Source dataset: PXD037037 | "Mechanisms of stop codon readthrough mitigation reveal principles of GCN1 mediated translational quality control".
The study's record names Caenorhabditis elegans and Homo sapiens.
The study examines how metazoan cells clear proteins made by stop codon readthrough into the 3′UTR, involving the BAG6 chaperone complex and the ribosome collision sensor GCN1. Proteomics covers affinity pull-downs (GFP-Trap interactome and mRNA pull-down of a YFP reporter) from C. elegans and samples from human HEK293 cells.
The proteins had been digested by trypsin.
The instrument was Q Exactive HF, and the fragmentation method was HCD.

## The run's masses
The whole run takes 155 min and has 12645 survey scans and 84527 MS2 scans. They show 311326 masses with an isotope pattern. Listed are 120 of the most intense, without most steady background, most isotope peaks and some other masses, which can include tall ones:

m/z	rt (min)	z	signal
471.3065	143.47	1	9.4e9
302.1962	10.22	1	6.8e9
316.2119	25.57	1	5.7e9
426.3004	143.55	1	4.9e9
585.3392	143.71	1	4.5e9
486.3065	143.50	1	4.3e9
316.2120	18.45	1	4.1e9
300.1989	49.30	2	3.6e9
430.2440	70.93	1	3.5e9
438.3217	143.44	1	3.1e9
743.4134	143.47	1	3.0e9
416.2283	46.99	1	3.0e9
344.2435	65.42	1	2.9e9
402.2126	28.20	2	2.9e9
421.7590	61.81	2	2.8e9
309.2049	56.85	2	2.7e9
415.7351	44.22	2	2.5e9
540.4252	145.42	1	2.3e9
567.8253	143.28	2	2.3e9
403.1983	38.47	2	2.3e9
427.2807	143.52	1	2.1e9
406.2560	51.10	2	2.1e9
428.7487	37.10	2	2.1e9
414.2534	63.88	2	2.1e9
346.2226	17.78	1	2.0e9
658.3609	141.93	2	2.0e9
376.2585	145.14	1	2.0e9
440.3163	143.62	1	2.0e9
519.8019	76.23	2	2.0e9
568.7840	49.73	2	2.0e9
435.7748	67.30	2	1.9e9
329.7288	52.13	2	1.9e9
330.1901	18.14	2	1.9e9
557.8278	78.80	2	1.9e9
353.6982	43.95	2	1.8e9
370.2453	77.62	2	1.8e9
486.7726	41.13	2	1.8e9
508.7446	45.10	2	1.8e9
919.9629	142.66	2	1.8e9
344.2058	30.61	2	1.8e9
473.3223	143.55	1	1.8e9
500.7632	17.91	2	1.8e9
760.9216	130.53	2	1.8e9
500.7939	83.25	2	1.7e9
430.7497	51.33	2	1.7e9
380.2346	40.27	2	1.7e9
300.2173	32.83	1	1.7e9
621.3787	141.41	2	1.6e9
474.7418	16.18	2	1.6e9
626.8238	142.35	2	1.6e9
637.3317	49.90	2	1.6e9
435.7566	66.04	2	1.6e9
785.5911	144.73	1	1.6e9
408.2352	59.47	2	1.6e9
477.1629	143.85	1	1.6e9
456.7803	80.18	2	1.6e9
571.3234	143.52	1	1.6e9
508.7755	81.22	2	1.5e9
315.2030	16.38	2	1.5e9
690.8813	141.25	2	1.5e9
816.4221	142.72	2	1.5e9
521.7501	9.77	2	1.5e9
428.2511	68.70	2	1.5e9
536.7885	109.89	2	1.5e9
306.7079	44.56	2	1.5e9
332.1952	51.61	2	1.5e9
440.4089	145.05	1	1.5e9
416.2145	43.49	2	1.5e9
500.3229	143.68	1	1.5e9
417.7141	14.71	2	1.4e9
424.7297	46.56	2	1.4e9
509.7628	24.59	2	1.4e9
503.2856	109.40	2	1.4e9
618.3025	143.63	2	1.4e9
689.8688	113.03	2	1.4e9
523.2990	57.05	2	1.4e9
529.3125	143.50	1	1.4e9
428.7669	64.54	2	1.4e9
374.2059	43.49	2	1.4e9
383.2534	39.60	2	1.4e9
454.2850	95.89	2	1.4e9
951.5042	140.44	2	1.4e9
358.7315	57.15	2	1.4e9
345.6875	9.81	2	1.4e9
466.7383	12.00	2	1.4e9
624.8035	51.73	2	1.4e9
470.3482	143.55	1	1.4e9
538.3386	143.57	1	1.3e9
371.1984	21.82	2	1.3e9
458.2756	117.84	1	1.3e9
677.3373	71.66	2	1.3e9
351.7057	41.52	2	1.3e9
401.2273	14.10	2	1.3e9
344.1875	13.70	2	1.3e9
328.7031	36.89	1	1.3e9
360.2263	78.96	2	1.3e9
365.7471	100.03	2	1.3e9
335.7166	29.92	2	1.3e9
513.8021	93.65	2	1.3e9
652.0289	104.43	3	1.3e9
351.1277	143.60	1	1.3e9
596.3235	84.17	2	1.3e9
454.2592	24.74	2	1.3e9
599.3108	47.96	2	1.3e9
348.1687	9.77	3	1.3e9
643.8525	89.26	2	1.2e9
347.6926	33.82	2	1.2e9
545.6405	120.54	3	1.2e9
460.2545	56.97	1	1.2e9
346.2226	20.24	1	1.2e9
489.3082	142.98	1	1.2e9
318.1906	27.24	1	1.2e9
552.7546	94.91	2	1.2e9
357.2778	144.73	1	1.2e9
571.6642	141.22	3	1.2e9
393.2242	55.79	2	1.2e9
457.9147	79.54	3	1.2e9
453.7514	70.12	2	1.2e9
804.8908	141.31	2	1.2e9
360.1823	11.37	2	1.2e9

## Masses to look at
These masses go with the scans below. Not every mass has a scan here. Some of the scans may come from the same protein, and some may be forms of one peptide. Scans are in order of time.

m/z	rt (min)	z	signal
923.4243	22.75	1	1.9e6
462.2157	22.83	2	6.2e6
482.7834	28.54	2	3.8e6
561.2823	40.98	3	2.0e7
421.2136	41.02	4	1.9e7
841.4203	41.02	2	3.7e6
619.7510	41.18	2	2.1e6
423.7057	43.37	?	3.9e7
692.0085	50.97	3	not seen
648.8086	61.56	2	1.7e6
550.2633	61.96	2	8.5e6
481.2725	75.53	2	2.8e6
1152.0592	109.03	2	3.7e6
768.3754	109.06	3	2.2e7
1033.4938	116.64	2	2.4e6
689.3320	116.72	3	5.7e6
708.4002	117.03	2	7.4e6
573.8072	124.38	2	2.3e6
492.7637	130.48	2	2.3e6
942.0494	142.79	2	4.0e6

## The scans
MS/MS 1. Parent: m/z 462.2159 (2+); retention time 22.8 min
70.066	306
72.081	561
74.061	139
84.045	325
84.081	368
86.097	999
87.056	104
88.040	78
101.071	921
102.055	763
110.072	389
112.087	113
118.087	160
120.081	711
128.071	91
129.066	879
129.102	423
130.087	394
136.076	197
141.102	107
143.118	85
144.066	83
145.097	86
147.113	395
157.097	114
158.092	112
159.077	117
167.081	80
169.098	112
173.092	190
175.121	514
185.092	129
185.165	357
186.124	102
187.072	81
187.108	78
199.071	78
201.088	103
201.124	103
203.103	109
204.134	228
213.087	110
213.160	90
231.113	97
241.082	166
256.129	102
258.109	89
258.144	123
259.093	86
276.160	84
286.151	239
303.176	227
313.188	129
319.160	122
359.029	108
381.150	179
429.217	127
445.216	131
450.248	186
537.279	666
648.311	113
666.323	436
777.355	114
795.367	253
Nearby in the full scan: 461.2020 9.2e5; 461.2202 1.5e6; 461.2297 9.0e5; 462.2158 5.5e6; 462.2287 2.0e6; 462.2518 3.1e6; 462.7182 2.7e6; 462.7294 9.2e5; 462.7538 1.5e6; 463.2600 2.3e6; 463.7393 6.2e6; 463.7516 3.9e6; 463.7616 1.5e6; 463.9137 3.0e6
Fragment ions: {"imm. E-18": 84.045, "a2": 101.071, "imm. E": 102.055, "imm. R-17": 112.087, "imm. F": 120.081, "b2": 129.066, "y1-17": 158.092, "y1": 175.121, "b3": 258.109, "y2-17": 286.151, "y2": 303.176, "y3": 450.248, "y4": 537.279, "y5-18": 648.311, "y5": 666.323, "y6-18": 777.355, "y6": 795.367}
ID: GAEESFQR (confident, 99%)
Source protein: Phosphotransferase (hxk-2, Q9XU15)

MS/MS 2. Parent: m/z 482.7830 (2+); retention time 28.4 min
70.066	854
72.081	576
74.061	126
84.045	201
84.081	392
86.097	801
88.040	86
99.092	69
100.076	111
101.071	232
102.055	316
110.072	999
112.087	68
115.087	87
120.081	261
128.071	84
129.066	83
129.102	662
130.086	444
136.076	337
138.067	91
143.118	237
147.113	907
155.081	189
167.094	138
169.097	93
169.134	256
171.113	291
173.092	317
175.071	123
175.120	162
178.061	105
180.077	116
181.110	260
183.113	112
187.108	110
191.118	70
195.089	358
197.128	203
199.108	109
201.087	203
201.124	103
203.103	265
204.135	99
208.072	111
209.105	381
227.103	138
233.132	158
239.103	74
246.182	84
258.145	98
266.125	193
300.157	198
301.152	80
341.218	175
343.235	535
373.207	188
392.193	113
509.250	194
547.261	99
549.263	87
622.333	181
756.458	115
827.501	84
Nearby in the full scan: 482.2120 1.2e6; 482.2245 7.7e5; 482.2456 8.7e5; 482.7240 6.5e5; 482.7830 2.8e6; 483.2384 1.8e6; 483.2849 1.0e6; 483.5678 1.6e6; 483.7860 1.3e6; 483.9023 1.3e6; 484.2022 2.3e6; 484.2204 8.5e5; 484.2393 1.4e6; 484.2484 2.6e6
Fragment ions: {"imm. P": 70.066, "imm. V": 72.081, "imm. T": 74.061, "imm. Q-17": 84.045, "imm. K-17": 84.081, "imm. L/I": 86.097, "imm. Q": 101.071, "imm. H": 110.072, "y1-18": 129.102, "y1-17": 130.086, "y1": 147.113, "internal AT-18": 155.081, "internal PV-28": 169.134, "internal AT": 173.092, "a2": 181.110, "internal PV": 197.128, "b2": 209.105, "y2": 246.182, "internal ATQ": 301.152, "y3": 343.235, "b5": 509.250, "b6": 622.333, "y7": 756.458, "y8": 827.501}
ID: HAATQLPVK (confident, 99%)
Source protein: Large ribosomal subunit protein eL36 (rpl-36, P49181)

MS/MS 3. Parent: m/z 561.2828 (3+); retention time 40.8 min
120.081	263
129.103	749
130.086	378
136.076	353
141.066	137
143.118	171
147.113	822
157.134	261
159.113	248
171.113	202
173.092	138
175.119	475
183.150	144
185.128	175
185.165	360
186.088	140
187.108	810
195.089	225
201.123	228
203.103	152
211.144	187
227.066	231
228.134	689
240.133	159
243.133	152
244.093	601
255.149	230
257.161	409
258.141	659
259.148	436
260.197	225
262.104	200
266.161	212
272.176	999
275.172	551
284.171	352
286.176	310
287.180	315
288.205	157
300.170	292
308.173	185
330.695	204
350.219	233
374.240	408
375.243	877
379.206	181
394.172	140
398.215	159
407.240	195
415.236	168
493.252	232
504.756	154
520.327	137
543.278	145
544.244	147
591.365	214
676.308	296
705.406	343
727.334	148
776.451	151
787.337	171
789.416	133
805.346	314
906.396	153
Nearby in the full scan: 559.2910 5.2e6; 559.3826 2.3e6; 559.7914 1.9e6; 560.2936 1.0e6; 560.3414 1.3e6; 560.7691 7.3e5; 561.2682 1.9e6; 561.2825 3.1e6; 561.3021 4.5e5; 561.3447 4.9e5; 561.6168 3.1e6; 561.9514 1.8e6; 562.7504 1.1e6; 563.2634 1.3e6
Fragment ions: {"y1-18": 129.103, "y1-17": 130.086, "imm. Y": 136.076, "y1": 147.113, "a2": 185.165, "y2-18": 266.161, "y2": 284.171, "b6-18(2+)": 287.180, "internal HGL": 308.173, "b3": 350.219, "y6-18(2+)": 394.172, "y3": 398.215, "b4": 407.240, "b5": 520.327, "y4-17": 544.244, "b6": 591.365, "y5": 676.308, "b7": 705.406, "b8": 776.451, "y6-18": 787.337, "y6": 805.346, "y7": 906.396}
ID: IVHGLANATEDYNHK (confident, 99%)
Source protein: Phosphotransferase (hxk-2, Q9XU15)

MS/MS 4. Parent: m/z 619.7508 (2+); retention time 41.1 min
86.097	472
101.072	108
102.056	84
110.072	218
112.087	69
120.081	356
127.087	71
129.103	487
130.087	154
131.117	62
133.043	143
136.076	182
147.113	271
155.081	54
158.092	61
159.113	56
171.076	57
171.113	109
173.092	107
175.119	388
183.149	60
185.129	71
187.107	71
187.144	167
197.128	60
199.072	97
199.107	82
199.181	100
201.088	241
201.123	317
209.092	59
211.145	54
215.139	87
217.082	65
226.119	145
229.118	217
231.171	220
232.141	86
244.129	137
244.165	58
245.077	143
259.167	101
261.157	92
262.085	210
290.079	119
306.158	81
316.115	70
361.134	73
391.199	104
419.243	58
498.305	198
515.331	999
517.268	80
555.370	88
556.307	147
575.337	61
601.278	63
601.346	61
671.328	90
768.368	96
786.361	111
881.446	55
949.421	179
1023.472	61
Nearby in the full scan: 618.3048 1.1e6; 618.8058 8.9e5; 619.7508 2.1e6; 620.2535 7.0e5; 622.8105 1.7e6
Fragment ions: {"imm. L/I": 86.097, "imm. E": 102.056, "imm. H": 110.072, "imm. R-17": 112.087, "a1": 133.043, "imm. Y": 136.076, "y1-17": 158.092, "y1": 175.119, "a2": 262.085, "b2": 290.079, "y2": 306.158, "y3": 419.243, "y4": 556.307, "y5": 671.328, "y6": 786.361, "y7": 949.421}
ID: C(+57.02)EYDDHIMR (confident, 99%)
Source protein: NADH dehydrogenase [ubiquinone] 1 beta subcomplex subunit 7 (ndub-7, P90789)

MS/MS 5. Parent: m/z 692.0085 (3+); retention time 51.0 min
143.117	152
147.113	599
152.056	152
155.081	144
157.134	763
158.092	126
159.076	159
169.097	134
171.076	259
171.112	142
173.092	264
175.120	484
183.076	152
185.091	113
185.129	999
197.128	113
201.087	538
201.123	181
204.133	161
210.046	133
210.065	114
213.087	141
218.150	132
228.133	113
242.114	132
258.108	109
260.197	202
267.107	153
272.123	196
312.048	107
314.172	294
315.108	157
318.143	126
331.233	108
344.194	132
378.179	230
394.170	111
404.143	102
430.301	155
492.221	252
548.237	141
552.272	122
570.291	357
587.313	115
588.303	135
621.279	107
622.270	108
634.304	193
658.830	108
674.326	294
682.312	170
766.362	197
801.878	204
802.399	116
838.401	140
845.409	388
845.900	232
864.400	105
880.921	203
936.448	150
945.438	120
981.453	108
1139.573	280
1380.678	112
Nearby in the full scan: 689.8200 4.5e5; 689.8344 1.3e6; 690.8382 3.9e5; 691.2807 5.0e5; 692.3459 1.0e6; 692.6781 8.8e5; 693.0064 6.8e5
Fragment ions: {"y1": 147.113, "a2": 157.134, "b2": 185.129, "y2": 260.197, "internal AEA": 272.123, "b3": 314.172, "y3": 331.233, "y4": 430.301, "b13-18(2+)": 634.304, "y12(2+)": 658.830, "y14(2+)": 766.362, "y15(2+)": 801.878, "y16(2+)": 845.409, "y17(2+)": 880.921, "y18-18(2+)": 936.448, "y18(2+)": 945.438}
ID: LAEASASQGNEARDEDVAIK (confident, 99%)
Source protein: LIM zinc-binding domain-containing protein (tag-273, A0A061AD47)

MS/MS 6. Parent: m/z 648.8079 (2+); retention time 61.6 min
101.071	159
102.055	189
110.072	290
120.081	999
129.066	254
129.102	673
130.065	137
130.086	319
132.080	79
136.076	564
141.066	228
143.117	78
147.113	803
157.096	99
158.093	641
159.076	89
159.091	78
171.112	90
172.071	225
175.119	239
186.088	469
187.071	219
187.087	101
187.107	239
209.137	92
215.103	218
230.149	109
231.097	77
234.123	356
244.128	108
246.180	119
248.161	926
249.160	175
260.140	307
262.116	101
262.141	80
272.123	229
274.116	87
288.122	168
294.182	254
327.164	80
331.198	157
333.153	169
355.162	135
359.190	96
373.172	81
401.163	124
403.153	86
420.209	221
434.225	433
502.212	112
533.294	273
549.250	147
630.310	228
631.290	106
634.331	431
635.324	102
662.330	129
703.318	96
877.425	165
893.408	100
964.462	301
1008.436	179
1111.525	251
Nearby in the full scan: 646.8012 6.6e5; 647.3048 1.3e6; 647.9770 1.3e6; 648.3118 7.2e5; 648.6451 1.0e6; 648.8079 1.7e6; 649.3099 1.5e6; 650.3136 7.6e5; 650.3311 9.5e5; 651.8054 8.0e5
Fragment ions: {"imm. Q": 101.071, "imm. E": 102.055, "imm. F": 120.081, "y1-18": 129.102, "y1-17": 130.086, "y1": 147.113, "a2": 158.093, "b2": 186.088, "y2-18": 244.128, "y2": 262.141, "b3": 333.153, "y4": 420.209, "y5": 549.250, "y6": 662.330, "y8": 877.425, "y9": 964.462, "y10": 1111.525}
ID: NAFSSQLESADK (confident, 99%)
Source protein: Protein ST7 homolog (F11A10.5, Q19337)

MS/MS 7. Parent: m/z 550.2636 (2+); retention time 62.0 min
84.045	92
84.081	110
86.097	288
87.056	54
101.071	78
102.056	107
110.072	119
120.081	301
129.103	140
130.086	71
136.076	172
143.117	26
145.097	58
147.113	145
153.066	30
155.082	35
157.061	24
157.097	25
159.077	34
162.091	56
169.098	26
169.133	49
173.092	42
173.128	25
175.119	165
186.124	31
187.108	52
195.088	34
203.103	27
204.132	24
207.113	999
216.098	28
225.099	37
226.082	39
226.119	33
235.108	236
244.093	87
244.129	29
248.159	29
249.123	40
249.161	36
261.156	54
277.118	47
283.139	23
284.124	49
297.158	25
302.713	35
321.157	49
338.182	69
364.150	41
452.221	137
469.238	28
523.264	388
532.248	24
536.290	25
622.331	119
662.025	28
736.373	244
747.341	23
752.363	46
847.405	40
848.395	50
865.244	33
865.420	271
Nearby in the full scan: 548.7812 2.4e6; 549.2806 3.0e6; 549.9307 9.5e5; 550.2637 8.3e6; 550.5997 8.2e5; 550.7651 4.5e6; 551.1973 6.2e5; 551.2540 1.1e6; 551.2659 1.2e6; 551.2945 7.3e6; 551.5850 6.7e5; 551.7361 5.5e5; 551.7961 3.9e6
Fragment ions: {"imm. E-18": 84.045, "imm. N": 87.056, "imm. E": 102.056, "imm. F": 120.081, "imm. Y": 136.076, "y1": 175.119, "a2": 207.113, "internal EN-28": 216.098, "internal EN-18": 226.082, "b2": 235.108, "internal EN": 244.093, "internal FE-28": 249.123, "internal FE": 277.118, "y2-17": 321.157, "y2": 338.182, "b3": 364.150, "y3": 452.221, "y4": 523.264, "y5": 622.331, "y6": 736.373, "y7-18": 847.405, "y7-17": 848.395, "y7": 865.420}
ID: SFENVANYR (confident, 99%)
Source protein: Ras protein let-60 (let-60, P22981)

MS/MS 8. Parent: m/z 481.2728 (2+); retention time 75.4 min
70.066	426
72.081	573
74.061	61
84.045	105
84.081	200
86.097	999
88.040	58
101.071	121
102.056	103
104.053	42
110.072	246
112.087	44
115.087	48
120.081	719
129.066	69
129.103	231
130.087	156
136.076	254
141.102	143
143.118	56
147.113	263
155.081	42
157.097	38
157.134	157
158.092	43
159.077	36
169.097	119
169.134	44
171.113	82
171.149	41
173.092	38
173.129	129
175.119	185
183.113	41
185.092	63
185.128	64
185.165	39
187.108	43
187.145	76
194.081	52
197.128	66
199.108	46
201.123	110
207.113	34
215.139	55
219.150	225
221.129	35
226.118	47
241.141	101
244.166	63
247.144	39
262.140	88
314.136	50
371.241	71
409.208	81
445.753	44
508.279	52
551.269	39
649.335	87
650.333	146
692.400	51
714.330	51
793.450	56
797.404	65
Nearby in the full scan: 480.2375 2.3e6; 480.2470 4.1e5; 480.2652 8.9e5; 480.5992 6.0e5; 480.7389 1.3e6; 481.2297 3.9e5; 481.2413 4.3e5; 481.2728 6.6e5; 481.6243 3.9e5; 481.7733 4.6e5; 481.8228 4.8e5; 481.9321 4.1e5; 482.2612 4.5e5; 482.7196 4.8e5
Fragment ions: {"imm. P": 70.066, "imm. V": 72.081, "imm. T": 74.061, "imm. K-17": 84.081, "imm. L/I": 86.097, "imm. D": 88.040, "imm. F": 120.081, "y1-18": 129.103, "y1-17": 130.087, "a2": 141.102, "y1": 147.113, "internal TA-18": 155.081, "internal AI-28": 157.134, "b2": 169.097, "internal PT-28": 171.113, "internal TA": 173.092, "internal AI": 185.128, "internal PT": 199.108, "internal VF-28": 219.150, "internal VF": 247.144, "y2": 262.140, "y3": 409.208, "y8(2+)": 445.753, "y4": 508.279, "y6": 692.400, "y7": 793.450}
ID: APTAIVFDK (confident, 99%)
Source protein: tRNA (guanine-N(7)-)-methyltransferase non-catalytic subunit (wdr-4, Q23232)

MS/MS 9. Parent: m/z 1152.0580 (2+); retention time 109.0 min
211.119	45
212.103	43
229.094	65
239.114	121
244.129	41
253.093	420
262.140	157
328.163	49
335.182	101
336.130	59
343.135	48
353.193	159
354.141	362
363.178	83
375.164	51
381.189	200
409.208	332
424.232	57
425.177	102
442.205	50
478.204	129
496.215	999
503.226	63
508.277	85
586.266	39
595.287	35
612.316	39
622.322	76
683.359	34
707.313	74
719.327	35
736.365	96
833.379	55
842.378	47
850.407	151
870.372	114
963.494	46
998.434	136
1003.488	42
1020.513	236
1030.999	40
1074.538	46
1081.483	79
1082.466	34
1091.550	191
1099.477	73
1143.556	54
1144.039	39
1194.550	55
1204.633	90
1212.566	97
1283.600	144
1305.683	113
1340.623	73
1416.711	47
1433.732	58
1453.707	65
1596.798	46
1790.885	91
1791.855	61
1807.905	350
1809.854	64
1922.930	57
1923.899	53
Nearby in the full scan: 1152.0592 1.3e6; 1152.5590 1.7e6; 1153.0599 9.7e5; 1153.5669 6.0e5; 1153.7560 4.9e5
Fragment ions: {"internal TH-28": 211.119, "internal PN": 212.103, "internal NN": 229.094, "internal TH": 239.114, "b3": 244.129, "internal HD": 253.093, "y2": 262.140, "internal NNV": 328.163, "internal THD-18": 336.130, "internal NNN": 343.135, "a4": 353.193, "internal THD": 354.141, "b4-18": 363.178, "internal PNY": 375.164, "b4": 381.189, "y3": 409.208, "internal ATHD": 425.177, "internal NNNV": 442.205, "b5-18": 478.204, "b5": 496.215, "internal PNYQ": 503.226, "y4": 508.277, "y5": 622.322, "b7": 707.313, "y6": 736.365, "y7-17": 833.379, "a8": 842.378, "y7": 850.407, "b8": 870.372, "y8": 963.494, "b9": 998.434, "y9-17": 1003.488, "y9": 1020.513, "b10-18": 1081.483, "b10-17": 1082.466, "y10": 1091.550, "b10": 1099.477, "precursor-17(2+)": 1143.556, "b11-18": 1194.550, "y11": 1204.633, "b11": 1212.566, "b12": 1283.600, "y12": 1305.683, "b13": 1340.623, "y13-17": 1416.711, "y13": 1433.732, "b14": 1453.707, "y14": 1596.798, "y16-17": 1790.885, "y16": 1807.905, "y17": 1922.930}
ID: AATHDPNYQTLAGLNNNVFDK (confident, 99%)
Source protein: Collagen triple helix repeat protein (CELE_F42H11.1, G5EBJ0)

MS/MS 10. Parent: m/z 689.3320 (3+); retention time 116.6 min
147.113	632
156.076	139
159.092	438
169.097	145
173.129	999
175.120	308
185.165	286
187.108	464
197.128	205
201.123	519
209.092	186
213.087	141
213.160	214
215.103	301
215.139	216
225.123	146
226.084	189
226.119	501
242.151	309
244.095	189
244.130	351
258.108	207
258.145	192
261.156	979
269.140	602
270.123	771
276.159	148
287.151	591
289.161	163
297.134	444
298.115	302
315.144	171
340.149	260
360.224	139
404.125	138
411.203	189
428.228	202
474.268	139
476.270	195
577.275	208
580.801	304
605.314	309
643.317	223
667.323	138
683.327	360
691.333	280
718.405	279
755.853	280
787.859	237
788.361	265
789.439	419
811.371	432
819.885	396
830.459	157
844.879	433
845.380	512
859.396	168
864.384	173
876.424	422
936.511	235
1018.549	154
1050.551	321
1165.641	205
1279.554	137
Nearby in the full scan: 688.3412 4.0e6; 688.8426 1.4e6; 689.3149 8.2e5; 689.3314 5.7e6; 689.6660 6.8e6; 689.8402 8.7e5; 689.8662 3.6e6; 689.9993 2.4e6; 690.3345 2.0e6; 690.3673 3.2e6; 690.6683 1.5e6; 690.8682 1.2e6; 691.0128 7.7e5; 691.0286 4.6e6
Fragment ions: {"y1": 147.113, "imm. W": 159.092, "internal EN-18": 226.084, "internal LQ": 242.151, "internal EN": 244.095, "y2-17": 244.130, "internal QE": 258.108, "y2": 261.156, "a2": 287.151, "b2-18": 297.134, "b2-17": 298.115, "b2": 315.144, "y3": 360.224, "internal C(+57.02)EN": 404.125, "b3-17": 411.203, "b3": 428.228, "y4": 474.268, "y9(2+)": 577.275, "b10-18(2+)": 643.317, "b5-18": 667.323, "precursor-18(3+)": 683.327, "y11(2+)": 691.333, "y12(2+)": 755.853, "b12-18(2+)": 787.859, "b12-18(2+) isotope": 788.361, "y13-17(2+)": 811.371, "y13(2+)": 819.885, "b13-18(2+)": 844.879, "b13-18(2+) isotope": 845.380, "y14(2+)": 876.424}
ID: QWLQEIDRYAC(+57.02)ENVNK (confident, 99%)
Source protein: RAB family (rab-1, Q9UAQ6)

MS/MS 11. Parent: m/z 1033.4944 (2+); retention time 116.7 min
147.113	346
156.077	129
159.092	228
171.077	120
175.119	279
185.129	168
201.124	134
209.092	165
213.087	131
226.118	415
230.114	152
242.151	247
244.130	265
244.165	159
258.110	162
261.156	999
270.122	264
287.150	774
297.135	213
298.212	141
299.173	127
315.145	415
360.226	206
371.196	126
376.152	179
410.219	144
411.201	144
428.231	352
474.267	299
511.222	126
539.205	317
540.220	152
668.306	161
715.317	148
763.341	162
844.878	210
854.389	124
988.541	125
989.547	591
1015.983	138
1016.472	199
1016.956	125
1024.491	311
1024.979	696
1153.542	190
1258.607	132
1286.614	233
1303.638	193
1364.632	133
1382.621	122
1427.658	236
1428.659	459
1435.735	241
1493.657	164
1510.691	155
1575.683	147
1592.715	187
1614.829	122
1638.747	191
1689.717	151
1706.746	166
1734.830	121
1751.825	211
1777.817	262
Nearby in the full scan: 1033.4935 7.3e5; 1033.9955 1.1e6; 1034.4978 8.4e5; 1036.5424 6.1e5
The same neutral mass as scan 10, in a different charge state and at about the same time. Recurring here: scan 10's b2, b3, y1, y2, y3 and y4.
Fragment ions: {"y1": 147.113, "imm. W": 159.092, "internal QE-28": 230.114, "internal LQ": 242.151, "y2-17": 244.130, "internal QE": 258.110, "y2": 261.156, "a2": 287.150, "b2-18": 297.135, "b2": 315.145, "y3": 360.226, "b3-18": 410.219, "b3-17": 411.201, "b3": 428.231, "y4": 474.267, "b5-17": 668.306, "y6": 763.341, "b13-18(2+)": 844.878, "precursor-18(2+)": 1024.491, "precursor-17(2+)": 1024.979, "y9": 1153.542, "b10-17": 1286.614, "b10": 1303.638, "y11-17": 1364.632, "y12-17": 1493.657, "y12": 1510.691, "b12-17": 1575.683, "b12": 1592.715, "y13": 1638.747, "b13-17": 1689.717, "b13": 1706.746, "y14-17": 1734.830, "y14": 1751.825}
ID: QWLQEIDRYAC(+57.02)ENVNK (confident, 99%)
Source protein: RAB family (rab-1, Q9UAQ6)

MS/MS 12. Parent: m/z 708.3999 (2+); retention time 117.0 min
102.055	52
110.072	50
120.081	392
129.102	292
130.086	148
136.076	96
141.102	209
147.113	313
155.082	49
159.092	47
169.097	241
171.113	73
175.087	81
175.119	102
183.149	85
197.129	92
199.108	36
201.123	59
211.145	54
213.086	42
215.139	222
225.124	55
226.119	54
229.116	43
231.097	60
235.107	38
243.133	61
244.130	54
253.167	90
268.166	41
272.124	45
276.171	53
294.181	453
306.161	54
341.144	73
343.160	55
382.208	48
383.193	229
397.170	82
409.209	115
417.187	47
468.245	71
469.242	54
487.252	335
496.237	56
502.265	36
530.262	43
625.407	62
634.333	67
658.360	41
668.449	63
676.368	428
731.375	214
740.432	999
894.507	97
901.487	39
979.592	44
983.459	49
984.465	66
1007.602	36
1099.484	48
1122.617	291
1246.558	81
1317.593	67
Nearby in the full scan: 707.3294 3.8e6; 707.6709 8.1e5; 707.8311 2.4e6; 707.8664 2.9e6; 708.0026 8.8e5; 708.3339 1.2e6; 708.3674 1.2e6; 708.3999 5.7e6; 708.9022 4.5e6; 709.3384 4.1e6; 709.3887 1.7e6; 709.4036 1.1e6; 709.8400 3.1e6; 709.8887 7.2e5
Fragment ions: {"imm. E": 102.055, "imm. F": 120.081, "y1-18": 129.102, "y1-17": 130.086, "y1": 147.113, "internal PG": 155.082, "internal GL": 171.113, "internal LD-28": 201.123, "internal DP": 213.086, "internal EL-28": 215.139, "internal EL-18": 225.124, "internal LD": 229.116, "internal EL": 243.133, "b2-17": 253.167, "internal PGL": 268.166, "y2-18": 276.171, "y2": 294.181, "b3-17": 382.208, "internal LDPG": 383.193, "y3": 409.209, "internal PGLDF": 530.262, "b5": 625.407, "y6-18": 658.360, "y6": 676.368, "b6": 740.432, "b8": 894.507, "b10": 1122.617}
ID: IRELLDPGLDFK (confident, 99%)
Source protein: Phosphotransferase (hxk-2, Q9XU15)

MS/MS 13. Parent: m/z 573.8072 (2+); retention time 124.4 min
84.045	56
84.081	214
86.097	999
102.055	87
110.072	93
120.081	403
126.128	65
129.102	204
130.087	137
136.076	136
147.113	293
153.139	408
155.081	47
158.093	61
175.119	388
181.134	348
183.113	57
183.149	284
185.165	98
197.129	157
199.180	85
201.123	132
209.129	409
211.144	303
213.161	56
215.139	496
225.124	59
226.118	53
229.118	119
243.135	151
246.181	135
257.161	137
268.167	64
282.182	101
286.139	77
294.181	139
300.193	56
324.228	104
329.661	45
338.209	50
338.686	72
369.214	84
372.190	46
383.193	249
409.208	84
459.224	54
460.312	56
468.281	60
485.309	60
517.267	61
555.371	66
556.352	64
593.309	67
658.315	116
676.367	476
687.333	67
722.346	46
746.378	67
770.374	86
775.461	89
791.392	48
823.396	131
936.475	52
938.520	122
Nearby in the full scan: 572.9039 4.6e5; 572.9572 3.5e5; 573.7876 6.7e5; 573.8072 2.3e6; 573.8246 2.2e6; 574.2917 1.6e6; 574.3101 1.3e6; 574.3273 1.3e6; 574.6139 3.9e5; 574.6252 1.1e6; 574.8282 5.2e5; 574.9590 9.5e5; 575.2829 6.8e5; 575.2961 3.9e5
Against scan 12, this peptide measures about 269.19 Da lighter. Shared peaks include that scan's y1, y2, y3 and y6.
Fragment ions: {"imm. E-18": 84.045, "imm. K-17": 84.081, "imm. L/I": 86.097, "a1": 102.055, "imm. F": 120.081, "y1-18": 129.102, "y1-17": 130.087, "y1": 147.113, "a2": 215.139, "b2-18": 225.124, "b2": 243.135, "internal PGL": 268.167, "internal GLD": 286.139, "y2": 294.181, "b3-18": 338.209, "y6(2+)": 338.686, "internal LDPG": 383.193, "y3": 409.208, "y6": 676.367, "y7": 791.392}
ID: ELLDPGLDFK (fairly confident, 90%)
Source protein: Phosphotransferase (hxk-2, Q9XU15)

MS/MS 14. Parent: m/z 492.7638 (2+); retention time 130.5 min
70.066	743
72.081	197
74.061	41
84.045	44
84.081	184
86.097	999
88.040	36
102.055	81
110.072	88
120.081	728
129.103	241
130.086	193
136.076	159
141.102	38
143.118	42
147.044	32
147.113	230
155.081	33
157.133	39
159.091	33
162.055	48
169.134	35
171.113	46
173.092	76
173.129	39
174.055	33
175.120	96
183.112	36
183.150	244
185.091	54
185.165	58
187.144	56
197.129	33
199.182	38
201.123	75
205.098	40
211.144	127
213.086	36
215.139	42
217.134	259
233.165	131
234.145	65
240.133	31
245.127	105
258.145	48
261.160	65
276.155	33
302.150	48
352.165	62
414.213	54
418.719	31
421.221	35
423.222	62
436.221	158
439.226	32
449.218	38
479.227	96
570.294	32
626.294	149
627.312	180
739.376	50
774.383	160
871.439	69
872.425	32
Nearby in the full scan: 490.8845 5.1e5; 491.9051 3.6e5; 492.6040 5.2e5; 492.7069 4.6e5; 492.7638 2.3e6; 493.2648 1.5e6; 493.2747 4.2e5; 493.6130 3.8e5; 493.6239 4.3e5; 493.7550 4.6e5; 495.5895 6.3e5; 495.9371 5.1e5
Fragment ions: {"imm. P": 70.066, "imm. E-18": 84.045, "imm. K-17": 84.081, "imm. L/I": 86.097, "imm. E": 102.055, "imm. F": 120.081, "y1-18": 129.103, "y1-17": 130.086, "y1": 147.113, "a2": 183.150, "internal FG": 205.098, "b2": 211.144, "internal PF-28": 217.134, "internal PF": 245.127, "y2-18": 258.145, "y2": 276.155, "internal PFG": 302.150, "internal FGF": 352.165, "y3": 423.222, "y7(2+)": 436.221, "internal PFGF": 449.218, "y4": 570.294, "y5": 627.312, "y6": 774.383, "y7": 871.439}
ID: IPFGFFEK (confident, 99%)
Source protein: RRM domain-containing protein (nifk-1, Q22135)

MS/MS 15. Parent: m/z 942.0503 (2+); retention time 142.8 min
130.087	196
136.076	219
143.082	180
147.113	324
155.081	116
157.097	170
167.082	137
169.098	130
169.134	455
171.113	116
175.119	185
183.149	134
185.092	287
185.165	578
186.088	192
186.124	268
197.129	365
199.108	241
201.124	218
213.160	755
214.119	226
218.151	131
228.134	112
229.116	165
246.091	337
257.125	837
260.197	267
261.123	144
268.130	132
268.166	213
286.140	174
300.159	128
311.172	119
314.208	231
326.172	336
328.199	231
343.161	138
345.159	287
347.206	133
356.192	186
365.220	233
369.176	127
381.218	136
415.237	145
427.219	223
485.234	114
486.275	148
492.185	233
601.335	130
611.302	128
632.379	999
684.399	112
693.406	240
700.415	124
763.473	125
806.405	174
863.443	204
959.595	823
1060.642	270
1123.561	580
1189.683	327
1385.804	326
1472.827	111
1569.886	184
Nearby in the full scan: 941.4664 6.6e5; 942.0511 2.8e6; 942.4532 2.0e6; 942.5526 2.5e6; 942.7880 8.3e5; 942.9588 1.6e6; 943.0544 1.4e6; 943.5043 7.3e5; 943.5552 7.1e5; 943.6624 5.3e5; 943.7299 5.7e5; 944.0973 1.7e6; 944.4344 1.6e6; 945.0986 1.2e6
Fragment ions: {"y1-17": 130.087, "y1": 147.113, "a2": 185.165, "b2": 213.160, "y2": 260.197, "internal TPS-18": 268.130, "internal TPS": 286.140, "b3": 314.208, "internal PVE": 326.172, "internal PVET": 427.219, "internal PVGSFL": 601.335, "internal PSPVET": 611.302, "y13-18(2+)": 684.399, "y13(2+)": 693.406, "y7": 763.473, "y9": 959.595, "y10": 1060.642, "y11": 1189.683, "y13": 1385.804, "y14": 1472.827, "y15": 1569.886}
ID: IVTPSPVETPVGSFLVLK (confident, 99%)
Source protein: phosphoenolpyruvate carboxykinase (GTP) (pck-3, Q9TYQ8)

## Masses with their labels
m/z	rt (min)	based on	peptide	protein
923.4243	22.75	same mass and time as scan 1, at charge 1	GAEESFQR	hxk-2
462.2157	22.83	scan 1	GAEESFQR	hxk-2
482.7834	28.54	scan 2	HAATQLPVK	rpl-36
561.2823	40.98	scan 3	IVHGLANATEDYNHK	hxk-2
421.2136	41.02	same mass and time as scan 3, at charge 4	IVHGLANATEDYNHK	hxk-2
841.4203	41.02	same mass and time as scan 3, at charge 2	IVHGLANATEDYNHK	hxk-2
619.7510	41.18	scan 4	C(+57.02)EYDDHIMR	ndub-7
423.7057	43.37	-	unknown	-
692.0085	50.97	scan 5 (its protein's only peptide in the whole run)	LAEASASQGNEARDEDVAIK	tag-273 (rests on one peptide)
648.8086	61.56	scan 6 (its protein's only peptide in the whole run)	NAFSSQLESADK	F11A10.5 (rests on one peptide)
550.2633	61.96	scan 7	SFENVANYR	let-60
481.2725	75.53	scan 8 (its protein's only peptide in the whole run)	APTAIVFDK	wdr-4 (rests on one peptide)
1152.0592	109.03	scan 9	AATHDPNYQTLAGLNNNVFDK	Collagen triple helix repeat protein (G5EBJ0)
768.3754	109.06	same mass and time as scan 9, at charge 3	AATHDPNYQTLAGLNNNVFDK	Collagen triple helix repeat protein (G5EBJ0)
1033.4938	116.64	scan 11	QWLQEIDRYAC(+57.02)ENVNK	rab-1
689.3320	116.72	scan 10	QWLQEIDRYAC(+57.02)ENVNK	rab-1
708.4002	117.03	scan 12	IRELLDPGLDFK	hxk-2
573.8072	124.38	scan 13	ELLDPGLDFK	hxk-2
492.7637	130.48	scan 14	IPFGFFEK	nifk-1
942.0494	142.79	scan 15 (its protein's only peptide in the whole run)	IVTPSPVETPVGSFLVLK	pck-3 (rests on one peptide)

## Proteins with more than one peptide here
- Scans 1, 3, 12 and 13: 4 peptides of Phosphotransferase (hxk-2, Q9XU15). These scans cover residues 268-282, 456-467 and 543-550 of its 552 residues.